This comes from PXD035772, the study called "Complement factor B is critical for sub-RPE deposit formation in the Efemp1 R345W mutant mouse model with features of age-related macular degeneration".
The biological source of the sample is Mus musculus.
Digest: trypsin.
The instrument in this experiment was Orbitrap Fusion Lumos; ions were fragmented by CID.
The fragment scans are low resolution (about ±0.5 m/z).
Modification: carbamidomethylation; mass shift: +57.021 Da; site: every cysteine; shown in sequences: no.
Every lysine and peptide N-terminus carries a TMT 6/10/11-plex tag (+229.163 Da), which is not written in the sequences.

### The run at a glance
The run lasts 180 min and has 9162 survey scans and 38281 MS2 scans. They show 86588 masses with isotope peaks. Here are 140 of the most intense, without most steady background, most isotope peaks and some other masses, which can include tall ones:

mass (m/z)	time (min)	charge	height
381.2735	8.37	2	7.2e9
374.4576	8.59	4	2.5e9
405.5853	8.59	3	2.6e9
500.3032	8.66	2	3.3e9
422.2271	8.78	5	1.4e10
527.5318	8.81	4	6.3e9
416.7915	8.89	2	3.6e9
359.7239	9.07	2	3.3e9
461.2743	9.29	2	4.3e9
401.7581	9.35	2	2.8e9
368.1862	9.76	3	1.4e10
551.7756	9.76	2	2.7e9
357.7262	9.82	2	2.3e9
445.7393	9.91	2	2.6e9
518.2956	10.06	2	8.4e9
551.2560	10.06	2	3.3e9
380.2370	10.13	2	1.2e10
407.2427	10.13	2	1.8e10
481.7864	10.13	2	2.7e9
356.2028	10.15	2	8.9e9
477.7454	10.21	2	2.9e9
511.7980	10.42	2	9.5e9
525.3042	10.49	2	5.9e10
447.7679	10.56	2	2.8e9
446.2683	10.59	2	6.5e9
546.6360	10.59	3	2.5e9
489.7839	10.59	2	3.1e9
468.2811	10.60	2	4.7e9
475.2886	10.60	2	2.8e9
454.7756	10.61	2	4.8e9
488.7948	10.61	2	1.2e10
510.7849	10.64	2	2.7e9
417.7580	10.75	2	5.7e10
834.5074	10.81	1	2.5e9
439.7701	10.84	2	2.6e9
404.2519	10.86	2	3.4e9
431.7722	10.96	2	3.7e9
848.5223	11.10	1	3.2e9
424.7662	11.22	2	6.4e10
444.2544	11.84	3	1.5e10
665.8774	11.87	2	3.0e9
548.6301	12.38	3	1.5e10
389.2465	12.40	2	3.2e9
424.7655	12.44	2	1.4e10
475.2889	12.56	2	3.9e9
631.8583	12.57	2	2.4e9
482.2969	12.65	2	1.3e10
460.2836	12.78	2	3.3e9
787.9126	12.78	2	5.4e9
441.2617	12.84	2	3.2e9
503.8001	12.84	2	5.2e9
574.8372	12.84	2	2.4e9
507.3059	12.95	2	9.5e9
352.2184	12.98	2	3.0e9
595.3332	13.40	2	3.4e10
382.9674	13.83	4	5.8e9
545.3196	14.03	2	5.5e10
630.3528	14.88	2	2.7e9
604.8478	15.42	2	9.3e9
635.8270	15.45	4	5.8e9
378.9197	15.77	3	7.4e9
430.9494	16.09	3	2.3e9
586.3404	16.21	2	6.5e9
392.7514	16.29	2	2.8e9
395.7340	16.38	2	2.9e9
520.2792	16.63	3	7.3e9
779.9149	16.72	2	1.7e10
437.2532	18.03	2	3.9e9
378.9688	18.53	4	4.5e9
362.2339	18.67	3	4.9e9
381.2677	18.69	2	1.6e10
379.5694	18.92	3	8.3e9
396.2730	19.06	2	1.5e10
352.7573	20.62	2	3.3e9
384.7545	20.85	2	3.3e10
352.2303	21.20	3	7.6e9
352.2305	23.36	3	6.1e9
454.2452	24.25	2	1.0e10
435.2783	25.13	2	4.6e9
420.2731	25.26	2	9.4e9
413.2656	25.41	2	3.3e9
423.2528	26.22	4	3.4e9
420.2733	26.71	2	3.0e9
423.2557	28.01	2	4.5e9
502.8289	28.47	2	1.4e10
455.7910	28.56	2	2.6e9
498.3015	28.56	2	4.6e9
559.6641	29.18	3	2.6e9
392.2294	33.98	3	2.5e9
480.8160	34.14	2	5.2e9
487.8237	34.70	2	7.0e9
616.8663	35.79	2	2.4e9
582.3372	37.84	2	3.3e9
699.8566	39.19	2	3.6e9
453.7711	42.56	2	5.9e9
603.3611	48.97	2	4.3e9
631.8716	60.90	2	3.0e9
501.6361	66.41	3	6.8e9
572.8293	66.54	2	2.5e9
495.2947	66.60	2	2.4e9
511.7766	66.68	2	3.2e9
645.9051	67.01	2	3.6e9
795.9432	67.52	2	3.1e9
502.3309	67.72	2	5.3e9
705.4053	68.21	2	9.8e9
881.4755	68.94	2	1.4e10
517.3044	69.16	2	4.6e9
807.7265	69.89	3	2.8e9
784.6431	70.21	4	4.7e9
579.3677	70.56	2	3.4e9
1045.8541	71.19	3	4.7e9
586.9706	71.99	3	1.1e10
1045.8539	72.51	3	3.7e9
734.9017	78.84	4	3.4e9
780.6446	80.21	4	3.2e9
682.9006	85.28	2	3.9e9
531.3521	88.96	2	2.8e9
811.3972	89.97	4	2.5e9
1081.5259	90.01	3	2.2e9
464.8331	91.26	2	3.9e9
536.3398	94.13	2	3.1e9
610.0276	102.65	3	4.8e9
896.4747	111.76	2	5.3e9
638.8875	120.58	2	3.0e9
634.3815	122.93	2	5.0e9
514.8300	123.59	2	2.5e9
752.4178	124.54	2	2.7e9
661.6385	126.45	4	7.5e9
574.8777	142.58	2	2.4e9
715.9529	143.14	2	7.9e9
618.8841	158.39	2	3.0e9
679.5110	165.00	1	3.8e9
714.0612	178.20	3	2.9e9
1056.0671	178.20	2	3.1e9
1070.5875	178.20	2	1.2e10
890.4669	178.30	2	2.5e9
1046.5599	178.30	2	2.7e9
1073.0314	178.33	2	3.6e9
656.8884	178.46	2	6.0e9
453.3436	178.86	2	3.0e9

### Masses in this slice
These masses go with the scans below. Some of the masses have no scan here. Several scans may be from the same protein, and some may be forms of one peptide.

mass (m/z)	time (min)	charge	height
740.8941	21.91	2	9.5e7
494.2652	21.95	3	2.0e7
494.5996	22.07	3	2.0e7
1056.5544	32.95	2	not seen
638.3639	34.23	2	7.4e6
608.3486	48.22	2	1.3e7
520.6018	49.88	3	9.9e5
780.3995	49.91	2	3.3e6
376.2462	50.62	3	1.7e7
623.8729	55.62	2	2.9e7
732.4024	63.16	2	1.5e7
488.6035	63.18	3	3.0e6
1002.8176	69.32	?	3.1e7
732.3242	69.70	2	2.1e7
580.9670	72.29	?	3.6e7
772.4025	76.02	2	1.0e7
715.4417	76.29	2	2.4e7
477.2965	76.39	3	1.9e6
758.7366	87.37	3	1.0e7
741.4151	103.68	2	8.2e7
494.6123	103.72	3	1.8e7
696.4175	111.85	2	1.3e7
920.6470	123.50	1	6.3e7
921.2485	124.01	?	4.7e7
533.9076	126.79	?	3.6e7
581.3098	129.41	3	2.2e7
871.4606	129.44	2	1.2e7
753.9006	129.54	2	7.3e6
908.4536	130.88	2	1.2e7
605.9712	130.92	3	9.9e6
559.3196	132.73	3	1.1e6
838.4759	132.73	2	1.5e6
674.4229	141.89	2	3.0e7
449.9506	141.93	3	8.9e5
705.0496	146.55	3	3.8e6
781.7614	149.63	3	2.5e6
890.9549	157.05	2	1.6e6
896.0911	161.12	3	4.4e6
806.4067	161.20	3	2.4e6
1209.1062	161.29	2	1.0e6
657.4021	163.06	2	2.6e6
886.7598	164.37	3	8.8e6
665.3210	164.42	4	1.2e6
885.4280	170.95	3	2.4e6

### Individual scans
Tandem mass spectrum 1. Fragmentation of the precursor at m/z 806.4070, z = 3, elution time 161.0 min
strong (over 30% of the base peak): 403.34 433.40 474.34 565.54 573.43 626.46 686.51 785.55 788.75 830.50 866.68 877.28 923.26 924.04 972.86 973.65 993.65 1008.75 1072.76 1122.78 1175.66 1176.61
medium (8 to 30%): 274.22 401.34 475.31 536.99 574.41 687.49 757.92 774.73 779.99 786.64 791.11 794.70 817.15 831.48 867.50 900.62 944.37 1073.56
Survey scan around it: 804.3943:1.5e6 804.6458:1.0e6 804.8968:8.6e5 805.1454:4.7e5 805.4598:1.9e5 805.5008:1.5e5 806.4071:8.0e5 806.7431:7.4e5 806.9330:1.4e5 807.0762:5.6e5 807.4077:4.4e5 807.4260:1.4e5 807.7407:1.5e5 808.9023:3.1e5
Rank 1: GNPQGFNQGLDCDVIVAEVR
How sure: high
Marked peaks:
y2 274.22
b2 401.34
y3 403.34
y4 474.34
y4 13C 475.31
b8^2 536.99
y5 573.43
y5 13C 574.41
b4 626.46
y6 686.51
y6 13C 687.49
y7 785.55
y7 13C 786.64
y14^2 794.70
b13^2 817.15
b6 830.50
b6 13C 831.48
b14^2 866.68
y8 900.62
b15^2 923.26
b16^2 972.86
b18^2 1072.76
y10 1175.66
y10 13C 1176.61

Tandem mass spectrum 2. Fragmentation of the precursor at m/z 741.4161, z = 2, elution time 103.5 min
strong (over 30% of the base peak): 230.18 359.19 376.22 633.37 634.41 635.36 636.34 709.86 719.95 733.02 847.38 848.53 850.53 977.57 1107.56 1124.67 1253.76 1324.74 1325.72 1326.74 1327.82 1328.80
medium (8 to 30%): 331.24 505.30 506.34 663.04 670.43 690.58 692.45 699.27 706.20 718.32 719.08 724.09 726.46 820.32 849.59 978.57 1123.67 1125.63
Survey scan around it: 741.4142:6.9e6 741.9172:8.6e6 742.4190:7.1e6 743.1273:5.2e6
Rank 1: EFETLQEK
How sure: high
Marked peaks:
a1 331.24
b1 359.19
y1 376.22
y2 505.30
b2 506.34
y3 633.37
b3 635.36
b4-18 718.32
y5 847.38
b6 977.57
b6 13C 978.57
y7 1123.67

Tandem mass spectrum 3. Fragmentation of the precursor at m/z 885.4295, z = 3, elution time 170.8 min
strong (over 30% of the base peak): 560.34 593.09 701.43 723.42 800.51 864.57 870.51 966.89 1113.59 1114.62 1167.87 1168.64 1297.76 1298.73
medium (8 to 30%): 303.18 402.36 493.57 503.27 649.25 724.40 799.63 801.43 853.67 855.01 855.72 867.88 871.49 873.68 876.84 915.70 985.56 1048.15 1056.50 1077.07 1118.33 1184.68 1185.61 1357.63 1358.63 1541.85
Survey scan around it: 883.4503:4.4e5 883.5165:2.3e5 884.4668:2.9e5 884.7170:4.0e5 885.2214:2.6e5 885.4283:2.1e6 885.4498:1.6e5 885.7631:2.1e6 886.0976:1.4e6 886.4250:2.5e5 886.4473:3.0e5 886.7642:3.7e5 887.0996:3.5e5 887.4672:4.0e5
Rank 1: DGDAIVNAQAIDEGWM[+15.9949]YGTVQR
How sure: high
Marked peaks:
y2 303.18
y3 or b2 402.36
b8^2 493.57
y4 503.27
y5 560.34
b10^2 593.09
b11^2 649.25
b5 701.43
y6 723.42
y6 13C 724.40
b6 800.51
b6 13C 801.43
y7 870.51
y7 13C 871.49
b16^2 966.89
b8 985.56
b17^2 1048.15
y8 1056.50
y9 or b9 1113.59
y20-18^2 or b19-18^2 1118.33
b20-18^2 1167.87
b10 1184.68
b10 13C 1185.61
b11 1297.76
b11 13C 1298.73
y11 1357.63
y11 13C 1358.63
b13 or y13 1541.85

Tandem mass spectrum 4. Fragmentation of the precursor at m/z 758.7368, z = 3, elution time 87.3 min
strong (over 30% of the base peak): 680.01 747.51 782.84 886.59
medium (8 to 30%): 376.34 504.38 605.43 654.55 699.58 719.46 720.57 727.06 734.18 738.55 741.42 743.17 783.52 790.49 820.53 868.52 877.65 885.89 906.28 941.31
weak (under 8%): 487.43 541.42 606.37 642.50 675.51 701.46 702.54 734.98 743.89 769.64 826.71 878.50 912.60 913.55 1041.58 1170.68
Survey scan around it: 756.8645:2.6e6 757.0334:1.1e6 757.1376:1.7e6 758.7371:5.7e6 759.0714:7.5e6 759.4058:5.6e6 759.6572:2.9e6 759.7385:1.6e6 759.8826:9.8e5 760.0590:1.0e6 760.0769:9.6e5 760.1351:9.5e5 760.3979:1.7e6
Rank 1: TPIIEEEQNNSANTQK
How sure: high
Marked peaks:
y1 376.34
y2 504.38
b3 541.42
y3 605.43
y3 13C 606.37
b9^2 642.50
b4 654.55
b10^2 699.58
y4-18 701.46
y4 719.46
y4 13C 720.57
b11-18^2 734.18
b11^2 743.17
b12-18^2 769.64
b5 783.52
y5 790.49
b14^2 885.89
b6 912.60
b7 1041.58

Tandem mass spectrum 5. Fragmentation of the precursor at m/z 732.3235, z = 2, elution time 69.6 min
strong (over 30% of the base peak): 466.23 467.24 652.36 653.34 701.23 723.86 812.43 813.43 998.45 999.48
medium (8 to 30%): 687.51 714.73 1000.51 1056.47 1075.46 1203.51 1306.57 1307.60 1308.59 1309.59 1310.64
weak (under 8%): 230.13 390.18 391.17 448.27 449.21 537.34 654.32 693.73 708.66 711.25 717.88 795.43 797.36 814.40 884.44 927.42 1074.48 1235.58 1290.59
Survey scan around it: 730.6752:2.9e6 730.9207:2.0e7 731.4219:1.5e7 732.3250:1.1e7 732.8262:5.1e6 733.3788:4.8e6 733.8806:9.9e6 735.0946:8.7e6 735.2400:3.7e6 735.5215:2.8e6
Rank 1: CFDGSSDGFSR
How sure: fairly high
Marked peaks:
b1 390.18
y4-18 448.27
y4-17 449.21
y4 466.23
b2 537.34
b3 652.36
y8-17 795.43
y8 812.43
y9 927.42
b7 998.45
y10-18 1056.47
y10 1074.48

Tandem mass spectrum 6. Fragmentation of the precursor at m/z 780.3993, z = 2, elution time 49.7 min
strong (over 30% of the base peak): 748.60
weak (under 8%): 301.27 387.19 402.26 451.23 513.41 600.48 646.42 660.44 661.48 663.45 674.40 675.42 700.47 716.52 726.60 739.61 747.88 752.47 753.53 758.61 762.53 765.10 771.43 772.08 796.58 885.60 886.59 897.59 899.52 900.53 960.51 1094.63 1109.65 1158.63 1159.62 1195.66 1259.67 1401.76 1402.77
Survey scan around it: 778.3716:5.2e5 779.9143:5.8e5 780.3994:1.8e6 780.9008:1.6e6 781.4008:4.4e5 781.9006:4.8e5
Rank 1: ATPTPVTPDM[+15.9949]ER
How sure: fairly high
Marked peaks:
b1 301.27
b2 402.26
y3 451.23
b4 600.48
y5-17 646.42
prec-18^2 771.43
b6 796.58
b7 897.59
y8 960.51
b9 1109.65
y10 1158.63
y10 13C 1159.62
y11 1259.67

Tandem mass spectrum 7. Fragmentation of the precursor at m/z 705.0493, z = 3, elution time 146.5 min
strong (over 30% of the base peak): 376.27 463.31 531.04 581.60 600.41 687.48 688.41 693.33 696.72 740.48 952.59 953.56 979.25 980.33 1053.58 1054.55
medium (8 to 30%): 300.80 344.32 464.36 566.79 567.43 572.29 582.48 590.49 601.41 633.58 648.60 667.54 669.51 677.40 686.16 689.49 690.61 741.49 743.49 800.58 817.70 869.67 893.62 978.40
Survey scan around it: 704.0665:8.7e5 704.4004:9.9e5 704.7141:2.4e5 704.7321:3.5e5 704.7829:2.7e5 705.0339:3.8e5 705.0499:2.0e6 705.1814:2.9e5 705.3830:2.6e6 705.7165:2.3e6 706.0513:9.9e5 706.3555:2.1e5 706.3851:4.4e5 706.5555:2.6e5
Rank 1: YIFSPDTPYISHSK
How sure: high
Marked peaks:
y3^2 300.80
y4^2 344.32
y1 376.27
y2 463.31
y2 13C 464.36
y7^2 531.04
b8-18^2 566.79
y8^2 581.60
y3 600.41
y3 13C 601.41
b9-18^2 648.60
y4-18 669.51
y4 687.48
y4 13C 688.41
b4 740.48
b4 13C 741.49
y5 800.58
b13^2 869.67
b6 952.59
b6 13C 953.56
b7 1053.58
b7 13C 1054.55

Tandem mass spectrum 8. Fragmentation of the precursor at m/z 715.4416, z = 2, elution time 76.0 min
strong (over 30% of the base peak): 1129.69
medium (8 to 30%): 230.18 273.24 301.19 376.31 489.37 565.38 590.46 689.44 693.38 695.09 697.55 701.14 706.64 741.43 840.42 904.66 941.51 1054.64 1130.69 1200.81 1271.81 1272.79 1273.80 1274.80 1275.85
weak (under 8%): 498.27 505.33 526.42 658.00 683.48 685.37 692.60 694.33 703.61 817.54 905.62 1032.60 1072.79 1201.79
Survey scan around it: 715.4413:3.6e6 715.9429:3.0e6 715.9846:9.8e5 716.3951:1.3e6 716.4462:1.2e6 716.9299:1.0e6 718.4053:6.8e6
Rank 1: APQSQVTLK
How sure: high
Marked peaks:
a1 273.24
b1 301.19
y1 376.31
y2 489.37
a3 498.27
b3 526.42
y8^2 565.38
y3 590.46
y4 689.44
prec-18^2 706.64
b5 741.43
y5 817.54
b6 840.42
y6 904.66
y6 13C 905.62
b7 941.51
y7 1032.60
b8 1054.64
y8 1129.69
y8 13C 1130.69

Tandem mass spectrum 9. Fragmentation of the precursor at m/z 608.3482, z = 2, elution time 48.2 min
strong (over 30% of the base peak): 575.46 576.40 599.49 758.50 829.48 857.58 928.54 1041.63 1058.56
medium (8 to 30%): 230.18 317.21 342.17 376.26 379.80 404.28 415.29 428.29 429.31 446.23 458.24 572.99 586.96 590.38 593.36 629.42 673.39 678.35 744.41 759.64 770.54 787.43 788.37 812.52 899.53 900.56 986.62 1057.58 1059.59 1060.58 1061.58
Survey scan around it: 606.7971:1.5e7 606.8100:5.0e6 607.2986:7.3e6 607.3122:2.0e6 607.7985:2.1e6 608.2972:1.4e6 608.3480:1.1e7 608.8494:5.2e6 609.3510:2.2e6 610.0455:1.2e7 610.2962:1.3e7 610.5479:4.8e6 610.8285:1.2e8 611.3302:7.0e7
Rank 1: SSPQEAVLR
How sure: high
Marked peaks:
b1 317.21
a2 376.26
b2 404.28
y4 458.24
prec-18^2 599.49
b4 629.42
b5 758.50
b5 13C 759.64
y7 812.52
b6 829.48
y8 899.53
y8 13C 900.56
b7 928.54
b8 1041.63

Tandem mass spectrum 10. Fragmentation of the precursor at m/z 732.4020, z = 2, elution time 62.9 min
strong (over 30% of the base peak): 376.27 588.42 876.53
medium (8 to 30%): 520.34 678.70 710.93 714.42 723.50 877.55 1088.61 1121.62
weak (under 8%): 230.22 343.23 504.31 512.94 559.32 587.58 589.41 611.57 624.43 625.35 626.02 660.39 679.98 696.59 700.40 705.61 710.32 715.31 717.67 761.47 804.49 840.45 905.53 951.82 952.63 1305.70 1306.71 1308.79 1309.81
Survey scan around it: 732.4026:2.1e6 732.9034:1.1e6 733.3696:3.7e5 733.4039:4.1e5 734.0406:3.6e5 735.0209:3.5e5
Rank 1: LSETTDPDK
How sure: high
Marked peaks:
y1 376.27
b3 559.32
y3 588.42
y3 13C 589.41
b4 660.39
prec-18^2 723.50
b5 761.47
y5 804.49
b6 876.53
b6 13C 877.55
y6 905.53
b8 1088.61
y8 1121.62

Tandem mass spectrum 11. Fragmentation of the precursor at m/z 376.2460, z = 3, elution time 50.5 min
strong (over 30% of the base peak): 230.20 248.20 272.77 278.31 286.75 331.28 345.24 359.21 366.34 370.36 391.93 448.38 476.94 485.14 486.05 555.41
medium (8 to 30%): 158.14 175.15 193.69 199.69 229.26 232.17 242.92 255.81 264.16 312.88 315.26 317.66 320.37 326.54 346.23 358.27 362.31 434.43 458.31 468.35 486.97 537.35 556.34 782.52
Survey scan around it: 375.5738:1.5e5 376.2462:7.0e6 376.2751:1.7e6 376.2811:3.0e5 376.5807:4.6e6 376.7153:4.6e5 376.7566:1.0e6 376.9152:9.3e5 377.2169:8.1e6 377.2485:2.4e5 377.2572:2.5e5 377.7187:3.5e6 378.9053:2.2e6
Rank 1: RVSPLIGR
How sure: high
Marked peaks:
y1-17 158.14
y1 175.15
b1^2 193.69
y2 232.17
y5^2 278.31
b3^2 286.75
y6-18^2 312.88
y3 345.24
a1 358.27
y7-18^2 362.31
prec-18^3 370.36
b5^2 391.93
b6^2 448.38
y4 458.31
b7^2 476.94
y5 555.41
y5 13C 556.34
b5 782.52

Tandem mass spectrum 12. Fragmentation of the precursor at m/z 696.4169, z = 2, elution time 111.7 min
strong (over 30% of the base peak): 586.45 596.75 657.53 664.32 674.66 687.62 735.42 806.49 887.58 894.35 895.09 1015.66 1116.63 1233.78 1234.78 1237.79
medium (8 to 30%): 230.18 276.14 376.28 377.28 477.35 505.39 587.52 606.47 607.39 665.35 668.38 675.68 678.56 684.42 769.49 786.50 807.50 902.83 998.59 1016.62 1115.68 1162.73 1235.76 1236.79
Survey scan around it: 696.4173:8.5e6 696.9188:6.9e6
Rank 1: FQTEAPLK
How sure: high
Marked peaks:
y1 376.28
b1 377.28
a2 477.35
b2 505.39
y3 586.45
y3 13C 587.52
b3 606.47
y4 657.53
prec-18^2 687.62
b4 735.42
y5-17 769.49
y5 786.50
b5 806.49
b5 13C 807.50
y6 887.58
b7-18 or y7-17 998.59
y7 1015.66
b7 1016.62

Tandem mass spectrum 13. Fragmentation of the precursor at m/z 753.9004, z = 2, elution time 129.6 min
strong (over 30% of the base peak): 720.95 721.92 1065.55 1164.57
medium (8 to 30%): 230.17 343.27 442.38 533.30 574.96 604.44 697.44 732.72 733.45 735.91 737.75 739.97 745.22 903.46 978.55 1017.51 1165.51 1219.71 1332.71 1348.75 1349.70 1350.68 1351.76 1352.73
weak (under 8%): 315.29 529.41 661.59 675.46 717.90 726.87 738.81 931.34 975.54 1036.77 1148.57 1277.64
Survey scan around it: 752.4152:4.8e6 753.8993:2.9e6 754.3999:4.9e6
Rank 1: IVSMNENMALR
How sure: high
Marked peaks:
a1 315.29
b1 343.27
b2 442.38
b3 529.41
y9^2 533.30
y5 604.44
y6 733.45
prec-18^2 745.22
b6 903.46
y8 978.55
b7 1017.51
y9 1065.55
b8 1148.57
y10 1164.57
y10 13C 1165.51
b9 1219.71
b10 1332.71

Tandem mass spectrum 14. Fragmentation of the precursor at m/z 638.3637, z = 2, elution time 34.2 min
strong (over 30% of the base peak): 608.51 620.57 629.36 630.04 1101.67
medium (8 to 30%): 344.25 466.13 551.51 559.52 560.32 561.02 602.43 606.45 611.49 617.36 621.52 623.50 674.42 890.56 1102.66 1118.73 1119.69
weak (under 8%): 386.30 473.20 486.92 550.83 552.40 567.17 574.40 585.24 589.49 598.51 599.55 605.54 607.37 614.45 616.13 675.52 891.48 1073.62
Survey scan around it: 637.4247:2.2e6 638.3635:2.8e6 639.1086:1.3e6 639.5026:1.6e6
Rank 1: RSEGLSLER
How sure: high
Marked peaks:
b1 386.30
b2 473.20
b7^2 486.92
b8^2 551.51
a3 574.40
b3-17 585.24
b3 602.43
y5 617.36
prec-18^2 629.36
y6 674.42
y6 13C 675.52
y8 890.56
y8 13C 891.48
a8 1073.62
b8 1101.67
b8 13C 1102.66

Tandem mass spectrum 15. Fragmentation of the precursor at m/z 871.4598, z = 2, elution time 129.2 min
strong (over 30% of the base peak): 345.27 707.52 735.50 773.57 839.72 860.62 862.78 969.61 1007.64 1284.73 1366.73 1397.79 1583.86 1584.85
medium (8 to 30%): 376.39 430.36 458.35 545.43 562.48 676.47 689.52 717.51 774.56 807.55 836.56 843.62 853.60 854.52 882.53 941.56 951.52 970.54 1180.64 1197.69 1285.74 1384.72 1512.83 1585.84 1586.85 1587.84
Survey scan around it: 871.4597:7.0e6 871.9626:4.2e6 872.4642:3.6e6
Rank 1: DISW[+3.9949]FSPNGEK
How sure: fairly high
Marked peaks:
b1 345.27
y1 376.39
a2 430.36
b2 458.35
b3 545.43
y3 562.48
y4 676.47
a4 707.52
b4-18 717.51
b4 735.50
y5 773.57
y5 13C 774.56
y6-17 843.62
a5 854.52
y6 860.62
prec-18^2 862.78
b5 882.53
a6 941.56
b6-18 951.52
b6 969.61
b6 13C 970.54
y7 1007.64
b8 1180.64
y8 1197.69
y9 1284.73
y9 13C 1285.74
b10 1366.73
y10 1397.79

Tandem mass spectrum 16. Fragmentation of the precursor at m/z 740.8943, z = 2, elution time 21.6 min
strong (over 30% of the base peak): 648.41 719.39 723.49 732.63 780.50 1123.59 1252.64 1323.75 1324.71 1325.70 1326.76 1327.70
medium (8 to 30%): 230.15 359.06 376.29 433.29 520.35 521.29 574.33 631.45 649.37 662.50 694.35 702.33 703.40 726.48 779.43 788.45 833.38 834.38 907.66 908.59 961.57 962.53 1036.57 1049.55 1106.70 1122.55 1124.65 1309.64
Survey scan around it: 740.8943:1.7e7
Rank 1: ESQQMQSGK
How sure: high
Marked peaks:
y1 376.29
y2 433.29
y3 520.35
b3 574.33
y4-17 631.45
y4 648.41
b4 702.33
y5 779.43
b5 833.38
y6 907.66
b6 961.57
y8 1122.55

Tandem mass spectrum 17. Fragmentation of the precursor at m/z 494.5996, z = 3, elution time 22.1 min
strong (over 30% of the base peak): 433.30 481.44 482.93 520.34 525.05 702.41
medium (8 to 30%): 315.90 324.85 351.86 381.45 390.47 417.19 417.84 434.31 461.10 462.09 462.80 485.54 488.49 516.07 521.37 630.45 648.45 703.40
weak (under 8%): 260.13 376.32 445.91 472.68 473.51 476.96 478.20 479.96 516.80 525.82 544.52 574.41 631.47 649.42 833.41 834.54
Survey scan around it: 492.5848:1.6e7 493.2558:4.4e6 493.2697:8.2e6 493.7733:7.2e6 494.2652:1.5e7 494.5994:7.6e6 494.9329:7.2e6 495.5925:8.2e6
Rank 1: ESQQMQSGK at M+1
How sure: high
Marked peaks:
y4-18^2 315.90
y4^2 324.85
b4^2 351.86
y1 376.32
y5-18^2 381.45
y5^2 390.47
b5^2 417.19
y2 433.30
y2 13C 434.31
b6^2 481.44
prec-18^3 488.49
y3 520.34
y3 13C 521.37
b7^2 525.05
b3 574.41
y4 648.45
b4 702.41
b5 833.41

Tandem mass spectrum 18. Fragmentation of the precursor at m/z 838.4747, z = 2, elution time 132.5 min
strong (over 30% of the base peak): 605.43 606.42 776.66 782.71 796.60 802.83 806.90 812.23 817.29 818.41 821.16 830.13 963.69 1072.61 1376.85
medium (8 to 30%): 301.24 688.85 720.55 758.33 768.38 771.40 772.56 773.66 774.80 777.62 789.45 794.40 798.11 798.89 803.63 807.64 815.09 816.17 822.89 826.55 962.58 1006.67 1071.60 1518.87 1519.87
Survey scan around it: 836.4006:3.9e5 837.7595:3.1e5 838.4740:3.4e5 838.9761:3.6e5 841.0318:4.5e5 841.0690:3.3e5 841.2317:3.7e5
Rank 1: APCLTALDTAGK
How sure: fairly high
Marked peaks:
b1 301.24
y4 605.43
y11^2 688.85
y5 720.55
b5 772.56
b8 1071.60

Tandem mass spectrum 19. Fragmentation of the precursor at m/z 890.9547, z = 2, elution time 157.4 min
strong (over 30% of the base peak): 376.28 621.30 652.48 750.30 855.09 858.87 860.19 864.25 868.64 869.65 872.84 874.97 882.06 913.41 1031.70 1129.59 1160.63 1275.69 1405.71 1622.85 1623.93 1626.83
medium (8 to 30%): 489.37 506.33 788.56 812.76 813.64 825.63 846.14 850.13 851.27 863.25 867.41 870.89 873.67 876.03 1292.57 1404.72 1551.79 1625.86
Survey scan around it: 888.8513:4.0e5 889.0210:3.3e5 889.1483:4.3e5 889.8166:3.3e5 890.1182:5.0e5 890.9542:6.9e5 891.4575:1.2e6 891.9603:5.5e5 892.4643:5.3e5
Rank 1: FEDEYSEYLK
How sure: high
Marked peaks:
y1 376.28
y2 489.37
b2 506.33
b3 621.30
y3 652.48
b4 750.30
y5 868.64
prec-18^2 882.06
b5 913.41
y6 1031.70
b7 1129.59
y7 1160.63
y8 1275.69
b8 1292.57
y9 1404.72
b9 1405.71

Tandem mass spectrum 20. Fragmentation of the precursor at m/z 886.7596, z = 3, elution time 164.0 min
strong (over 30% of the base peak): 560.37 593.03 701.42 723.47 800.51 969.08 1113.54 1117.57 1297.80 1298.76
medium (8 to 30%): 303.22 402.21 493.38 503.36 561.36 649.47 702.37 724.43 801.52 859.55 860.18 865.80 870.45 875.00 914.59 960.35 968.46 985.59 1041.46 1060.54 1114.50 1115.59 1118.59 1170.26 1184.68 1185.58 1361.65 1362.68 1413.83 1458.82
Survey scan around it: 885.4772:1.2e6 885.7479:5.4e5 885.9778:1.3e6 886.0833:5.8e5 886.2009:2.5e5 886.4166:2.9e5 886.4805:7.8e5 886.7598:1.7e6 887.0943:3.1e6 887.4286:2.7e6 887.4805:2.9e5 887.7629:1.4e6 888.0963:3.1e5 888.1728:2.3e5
Against scan 3, the neutral mass is about 3.99 Da heavier. Shared peaks include that scan's b10^2, b11, b11^2, y2, y4, y5, y6 and y7. Moved by the same mass: that scan's y8 to 1060.54, y11 to 1361.65.
Rank 1: DGDAIVNAQAIDEGW[+3.9949]M[+15.9949]YGTVQR
How sure: fairly high
Marked peaks:
y2 303.22
y3 or b2 402.21
b8^2 493.38
y4 503.36
y5 560.37
y5 13C 561.36
b10^2 593.03
b11^2 649.47
b5 701.42
b5 13C 702.37
y6 723.47
y6 13C 724.43
b6 800.51
b6 13C 801.52
y7 870.45
b7 914.59
b16^2 or b8-17 968.46
b8 985.59
y8 1060.54
b9 1113.54
b9 13C 1114.50
y9 1117.57
y9 13C 1118.59
b10 1184.68
b11 1297.80
b11 13C 1298.76
y11 1361.65
y11 13C 1362.68

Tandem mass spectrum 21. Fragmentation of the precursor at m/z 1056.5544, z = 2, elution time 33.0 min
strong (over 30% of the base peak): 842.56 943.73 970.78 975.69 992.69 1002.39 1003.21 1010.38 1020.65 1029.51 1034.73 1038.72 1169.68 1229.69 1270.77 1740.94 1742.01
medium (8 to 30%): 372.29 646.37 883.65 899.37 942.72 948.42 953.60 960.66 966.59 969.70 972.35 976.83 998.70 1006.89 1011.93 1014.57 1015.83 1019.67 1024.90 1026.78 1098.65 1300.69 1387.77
Rank 1: AAPQQSASQATPVTQGQGR
How sure: high
Marked peaks:
b2 372.29
y6 646.37
y8 842.56
b7 883.65
a8 942.72
y9 943.73
b8-17 953.60
b8 970.78
y10 1014.57
b9 1098.65
b10 1169.68
y12 1229.69
b11 1270.77
y13 1300.69
y14 1387.77
y17 1740.94
y17 13C 1742.01

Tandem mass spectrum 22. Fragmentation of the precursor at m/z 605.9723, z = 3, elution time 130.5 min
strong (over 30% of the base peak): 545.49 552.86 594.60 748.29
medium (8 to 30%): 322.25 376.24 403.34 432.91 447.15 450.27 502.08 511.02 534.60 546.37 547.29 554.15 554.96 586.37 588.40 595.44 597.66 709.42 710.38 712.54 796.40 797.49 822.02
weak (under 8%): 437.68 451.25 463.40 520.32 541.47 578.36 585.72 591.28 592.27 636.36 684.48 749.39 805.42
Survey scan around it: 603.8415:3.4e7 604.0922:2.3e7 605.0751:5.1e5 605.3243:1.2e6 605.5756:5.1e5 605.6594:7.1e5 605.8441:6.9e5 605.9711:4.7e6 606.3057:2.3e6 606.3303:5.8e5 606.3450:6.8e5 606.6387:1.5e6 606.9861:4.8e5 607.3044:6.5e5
Rank 1: GLSGGFGSQSVCGAFR
How sure: fairly high
Marked peaks:
y2 322.25
y3-17 376.24
b8-18^2 437.68
y4 450.27
y4 13C 451.25
b9^2 511.02
b10-18^2 545.49
y6 709.42
b13^2 712.54
b14^2 or b6 748.29
y7 796.40
b7 805.42

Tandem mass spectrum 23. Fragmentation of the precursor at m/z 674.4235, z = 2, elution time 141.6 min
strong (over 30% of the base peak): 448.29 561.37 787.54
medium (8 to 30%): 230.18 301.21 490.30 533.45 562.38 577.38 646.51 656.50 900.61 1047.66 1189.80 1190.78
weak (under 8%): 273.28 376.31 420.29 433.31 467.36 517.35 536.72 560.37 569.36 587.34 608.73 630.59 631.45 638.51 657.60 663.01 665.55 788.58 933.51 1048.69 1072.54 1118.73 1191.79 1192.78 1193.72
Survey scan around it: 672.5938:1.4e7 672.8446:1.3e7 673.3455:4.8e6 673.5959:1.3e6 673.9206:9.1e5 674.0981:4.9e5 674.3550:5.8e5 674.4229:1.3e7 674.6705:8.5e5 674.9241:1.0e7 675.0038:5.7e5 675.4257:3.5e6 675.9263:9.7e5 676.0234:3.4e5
Rank 1: AFILPSGGK
How sure: high
Marked peaks:
a1 273.28
b1 301.21
y1 376.31
a2 420.29
y2 433.31
b2 448.29
y3 490.30
a3 533.45
y4-17 560.37
b3 561.37
b3 13C 562.38
y4 577.38
a4 646.51
b4-18 656.50
b4-18 13C 657.60
prec-18^2 665.55
y6 787.54
y6 13C 788.58
y7 900.61
y8 1047.66
y8 13C 1048.69

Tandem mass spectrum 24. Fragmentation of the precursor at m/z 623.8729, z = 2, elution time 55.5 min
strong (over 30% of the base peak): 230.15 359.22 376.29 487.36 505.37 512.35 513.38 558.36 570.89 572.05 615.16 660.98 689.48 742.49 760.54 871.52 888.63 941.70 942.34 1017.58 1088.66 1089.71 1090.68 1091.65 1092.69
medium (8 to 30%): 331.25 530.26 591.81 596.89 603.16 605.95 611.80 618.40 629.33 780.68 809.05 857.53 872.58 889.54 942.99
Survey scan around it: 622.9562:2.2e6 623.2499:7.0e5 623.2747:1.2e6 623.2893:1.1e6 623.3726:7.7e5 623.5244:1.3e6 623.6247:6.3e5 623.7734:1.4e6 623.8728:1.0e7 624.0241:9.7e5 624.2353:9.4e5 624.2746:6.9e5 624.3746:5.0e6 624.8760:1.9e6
Rank 1: EQAALEK
How sure: high
Marked peaks:
a1 331.25
b1 359.22
y1 376.29
b2 487.36
y2 505.37
a3 530.26
b3 558.36
prec-18^2 615.16
y3 618.40
b4 629.33
y4 689.48
b5 742.49
y5 760.54
b6 871.52
b6 13C 872.58
y6 888.63
y6 13C 889.54

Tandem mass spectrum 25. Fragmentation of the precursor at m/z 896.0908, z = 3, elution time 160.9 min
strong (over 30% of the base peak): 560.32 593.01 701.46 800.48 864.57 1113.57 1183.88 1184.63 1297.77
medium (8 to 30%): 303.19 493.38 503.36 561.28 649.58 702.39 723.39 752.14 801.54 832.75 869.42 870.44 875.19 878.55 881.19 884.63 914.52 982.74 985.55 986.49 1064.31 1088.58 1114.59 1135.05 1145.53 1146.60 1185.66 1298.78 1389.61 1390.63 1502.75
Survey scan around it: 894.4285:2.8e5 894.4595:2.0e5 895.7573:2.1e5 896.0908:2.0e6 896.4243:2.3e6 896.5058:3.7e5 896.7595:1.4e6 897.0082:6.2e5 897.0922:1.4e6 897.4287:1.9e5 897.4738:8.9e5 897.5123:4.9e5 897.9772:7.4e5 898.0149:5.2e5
Compared with scan 3, the neutral mass is about 31.98 Da heavier. Shared peaks include scan 3's b10^2, b11, b11^2, y2, y4, y5, y6 and y7. Moved by the same mass, divided by the ion's charge: scan 3's b16^2 to 982.74, b17^2 to 1064.31, y8 to 1088.58, y11 to 1389.61.
Rank 1: DGDAIVNAQAIDEGW[+31.9898]M[+15.9949]YGTVQR
How sure: fairly high
Marked peaks:
y2 303.19
b8^2 493.38
y4 503.36
y5 560.32
y5 13C 561.28
b10^2 593.01
b11^2 649.58
b5 701.46
b5 13C 702.39
y6 723.39
y12^2 752.14
b6 800.48
b6 13C 801.54
y7 870.44
b7 914.52
b16^2 982.74
b8 985.55
b8 13C 986.49
b17^2 1064.31
y8 1088.58
b9 1113.57
b9 13C 1114.59
y9 1145.53
b20-18^2 1183.88
b10 1184.63
b10 13C 1185.66
b11 1297.77
b11 13C 1298.78
y11 1389.61
y11 13C 1390.63
y12 1502.75

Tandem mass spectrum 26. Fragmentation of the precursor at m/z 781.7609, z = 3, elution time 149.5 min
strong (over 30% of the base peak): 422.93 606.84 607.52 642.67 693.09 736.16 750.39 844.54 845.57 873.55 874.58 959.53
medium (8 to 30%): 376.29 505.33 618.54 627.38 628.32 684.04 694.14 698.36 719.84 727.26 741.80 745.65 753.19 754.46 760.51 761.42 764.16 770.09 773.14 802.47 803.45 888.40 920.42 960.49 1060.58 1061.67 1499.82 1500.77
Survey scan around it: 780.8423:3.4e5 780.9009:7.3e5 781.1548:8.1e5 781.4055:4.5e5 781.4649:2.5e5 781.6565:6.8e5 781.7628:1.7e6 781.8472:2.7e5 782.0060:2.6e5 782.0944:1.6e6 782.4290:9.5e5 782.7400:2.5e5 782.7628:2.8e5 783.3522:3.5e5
Rank 1: PSTTSVAPELATDPELEK
How sure: fairly high
Marked peaks:
y1 376.29
y5^2 422.93
y2 505.33
b10^2 606.84
y3 618.54
b11^2 642.67
b12-18^2 684.04
b12^2 693.09
y11^2 736.16
b13^2 750.39
b6 802.47
b6 13C 803.45
y5 844.54
y5 13C 845.57
b7 873.55
b7 13C 874.58
b16^2 920.42
y6 959.53
y6 13C 960.49
y7 1060.58
y7 13C 1061.67
b13 1499.82
b13 13C 1500.77

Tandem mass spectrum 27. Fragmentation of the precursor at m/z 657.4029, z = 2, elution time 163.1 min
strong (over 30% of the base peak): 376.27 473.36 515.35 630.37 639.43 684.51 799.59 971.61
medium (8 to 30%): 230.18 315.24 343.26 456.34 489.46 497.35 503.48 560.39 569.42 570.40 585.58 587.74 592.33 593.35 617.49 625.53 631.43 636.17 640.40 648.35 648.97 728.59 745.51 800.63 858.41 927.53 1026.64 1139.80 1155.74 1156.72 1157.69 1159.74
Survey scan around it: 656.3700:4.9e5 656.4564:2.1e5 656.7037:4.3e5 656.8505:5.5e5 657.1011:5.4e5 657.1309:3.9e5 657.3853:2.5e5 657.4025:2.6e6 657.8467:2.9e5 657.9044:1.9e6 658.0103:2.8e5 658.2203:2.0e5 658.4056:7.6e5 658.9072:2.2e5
Rank 1: LLIDDQVLR
How sure: high
Marked peaks:
a1 315.24
b1 343.26
b2 456.34
y4-18 497.35
y4 515.35
b3 569.42
y5 630.37
y5 13C 631.43
prec-18^2 648.35
b4 684.51
y6 745.51
b5 799.59
b5 13C 800.63
y7 858.41
b6 927.53
y8 971.61
b7 1026.64
b8 1139.80

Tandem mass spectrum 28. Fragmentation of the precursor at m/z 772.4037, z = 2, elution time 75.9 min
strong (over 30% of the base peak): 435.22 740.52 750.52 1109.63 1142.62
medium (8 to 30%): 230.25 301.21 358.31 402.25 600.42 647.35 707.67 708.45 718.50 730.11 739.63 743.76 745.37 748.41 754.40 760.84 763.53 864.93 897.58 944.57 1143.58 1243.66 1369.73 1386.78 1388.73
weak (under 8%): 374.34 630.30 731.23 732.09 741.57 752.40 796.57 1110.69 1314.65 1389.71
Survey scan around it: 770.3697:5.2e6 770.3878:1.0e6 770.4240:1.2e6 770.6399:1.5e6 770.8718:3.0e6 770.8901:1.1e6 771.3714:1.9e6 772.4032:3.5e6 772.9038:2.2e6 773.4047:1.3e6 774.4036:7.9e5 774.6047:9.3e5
Relative to scan 6, this peptide measures about 15.99 Da lighter. Recurring here: scan 6's b1, b2, b4, b6, b7 and b9. Shifted by that mass: that scan's y3 to 435.22, y8 to 944.57, y10 to 1142.62, y11 to 1243.66.
Rank 1: ATPTPVTPDMER
How sure: high
Marked peaks:
b1 301.21
a2 374.34
b2 402.25
y3 435.22
b4 600.42
y5-17 630.30
y5 647.35
y6 748.41
prec-18^2 763.53
b6 796.57
b7 897.58
y8 944.57
b9 1109.63
b9 13C 1110.69
y10 1142.62
y10 13C 1143.58
y11 1243.66
b11 1369.73

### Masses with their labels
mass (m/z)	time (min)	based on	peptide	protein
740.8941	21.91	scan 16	ESQQMQSGK	Neb
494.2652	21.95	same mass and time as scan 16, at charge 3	ESQQMQSGK	Neb
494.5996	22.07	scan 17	ESQQMQSGK at M+1	Neb
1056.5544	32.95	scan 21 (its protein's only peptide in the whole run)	AAPQQSASQATPVTQGQGR	Syn1 (rests on one peptide)
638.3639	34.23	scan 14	RSEGLSLER	Hdgfl2
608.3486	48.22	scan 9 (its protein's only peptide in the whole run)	SSPQEAVLR	Tm7sf3 (rests on one peptide)
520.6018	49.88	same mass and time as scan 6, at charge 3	ATPTPVTPDM[+15.9949]ER	Neb
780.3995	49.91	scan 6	ATPTPVTPDM[+15.9949]ER	Neb
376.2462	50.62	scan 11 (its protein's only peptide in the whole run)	RVSPLIGR	Sfxn1 (rests on one peptide)
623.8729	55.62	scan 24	EQAALEK	Ccdc93
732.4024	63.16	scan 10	LSETTDPDK	Cars1
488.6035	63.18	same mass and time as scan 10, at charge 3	LSETTDPDK	Cars1
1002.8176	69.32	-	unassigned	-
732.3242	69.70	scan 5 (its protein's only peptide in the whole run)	CFDGSSDGFSR	Cilp2 (rests on one peptide)
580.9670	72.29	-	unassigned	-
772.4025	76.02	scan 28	ATPTPVTPDMER	Neb
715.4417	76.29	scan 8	APQSQVTLK	Lama3
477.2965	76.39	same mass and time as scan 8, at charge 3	APQSQVTLK	Lama3
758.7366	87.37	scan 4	TPIIEEEQNNSANTQK	Oxr1
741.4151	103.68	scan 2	EFETLQEK	Lama3
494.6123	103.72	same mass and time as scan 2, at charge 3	EFETLQEK	Lama3
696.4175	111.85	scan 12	FQTEAPLK	Atp2b4
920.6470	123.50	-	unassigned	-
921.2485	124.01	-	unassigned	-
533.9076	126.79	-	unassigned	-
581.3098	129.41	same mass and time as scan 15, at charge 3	DISW[+3.9949]FSPNGEK	Ncam1
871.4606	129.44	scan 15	DISW[+3.9949]FSPNGEK	Ncam1
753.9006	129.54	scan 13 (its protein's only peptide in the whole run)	IVSMNENMALR	Tamm41 (rests on one peptide)
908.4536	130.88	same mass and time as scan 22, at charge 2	GLSGGFGSQSVCGAFR	Krt81 (or a close relative)
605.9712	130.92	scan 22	GLSGGFGSQSVCGAFR	Krt81 (or a close relative)
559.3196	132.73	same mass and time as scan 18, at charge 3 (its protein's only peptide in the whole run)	APCLTALDTAGK	Dip2a (rests on one peptide)
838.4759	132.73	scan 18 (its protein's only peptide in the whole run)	APCLTALDTAGK	Dip2a (rests on one peptide)
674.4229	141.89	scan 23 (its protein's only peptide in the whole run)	AFILPSGGK	Mmab (rests on one peptide)
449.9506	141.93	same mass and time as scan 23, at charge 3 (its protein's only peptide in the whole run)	AFILPSGGK	Mmab (rests on one peptide)
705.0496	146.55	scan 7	YIFSPDTPYISHSK	Neb
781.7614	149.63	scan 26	PSTTSVAPELATDPELEK	Mettl3
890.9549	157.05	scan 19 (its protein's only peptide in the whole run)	FEDEYSEYLK	Ppil3 (rests on one peptide)
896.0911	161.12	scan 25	DGDAIVNAQAIDEGW[+31.9898]M[+15.9949]YGTVQR	Neb
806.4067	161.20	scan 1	GNPQGFNQGLDCDVIVAEVR	Mettl3
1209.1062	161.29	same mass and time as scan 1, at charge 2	GNPQGFNQGLDCDVIVAEVR	Mettl3
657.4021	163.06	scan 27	LLIDDQVLR	Lama3
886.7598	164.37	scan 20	DGDAIVNAQAIDEGW[+3.9949]M[+15.9949]YGTVQR	Neb
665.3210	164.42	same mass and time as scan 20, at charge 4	DGDAIVNAQAIDEGW[+3.9949]M[+15.9949]YGTVQR	Neb
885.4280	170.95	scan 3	DGDAIVNAQAIDEGWM[+15.9949]YGTVQR	Neb

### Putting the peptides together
- Scans 1 and 26: 2 peptides of N(6)-adenosine-methyltransferase catalytic subunit METTL3 (Mettl3, Q8C3P7). These scans cover residues 63-80 and 489-508 of its 580 residues.
- Scans 2, 8 and 27: 3 peptides of Laminin subunit alpha-3 (Lama3, Q61789). These scans cover residues 1107-1115, 1898-1905 and 2858-2866 of its 3330 residues.
- Scans 3, 6, 7, 16, 17, 20, 25 and 28: 4 peptides of Nebulin (Neb, A0A571BF46). These scans cover residues 5159-5172, 6651-6659, 7195-7206 and 7452-7473 of its 7488 residues.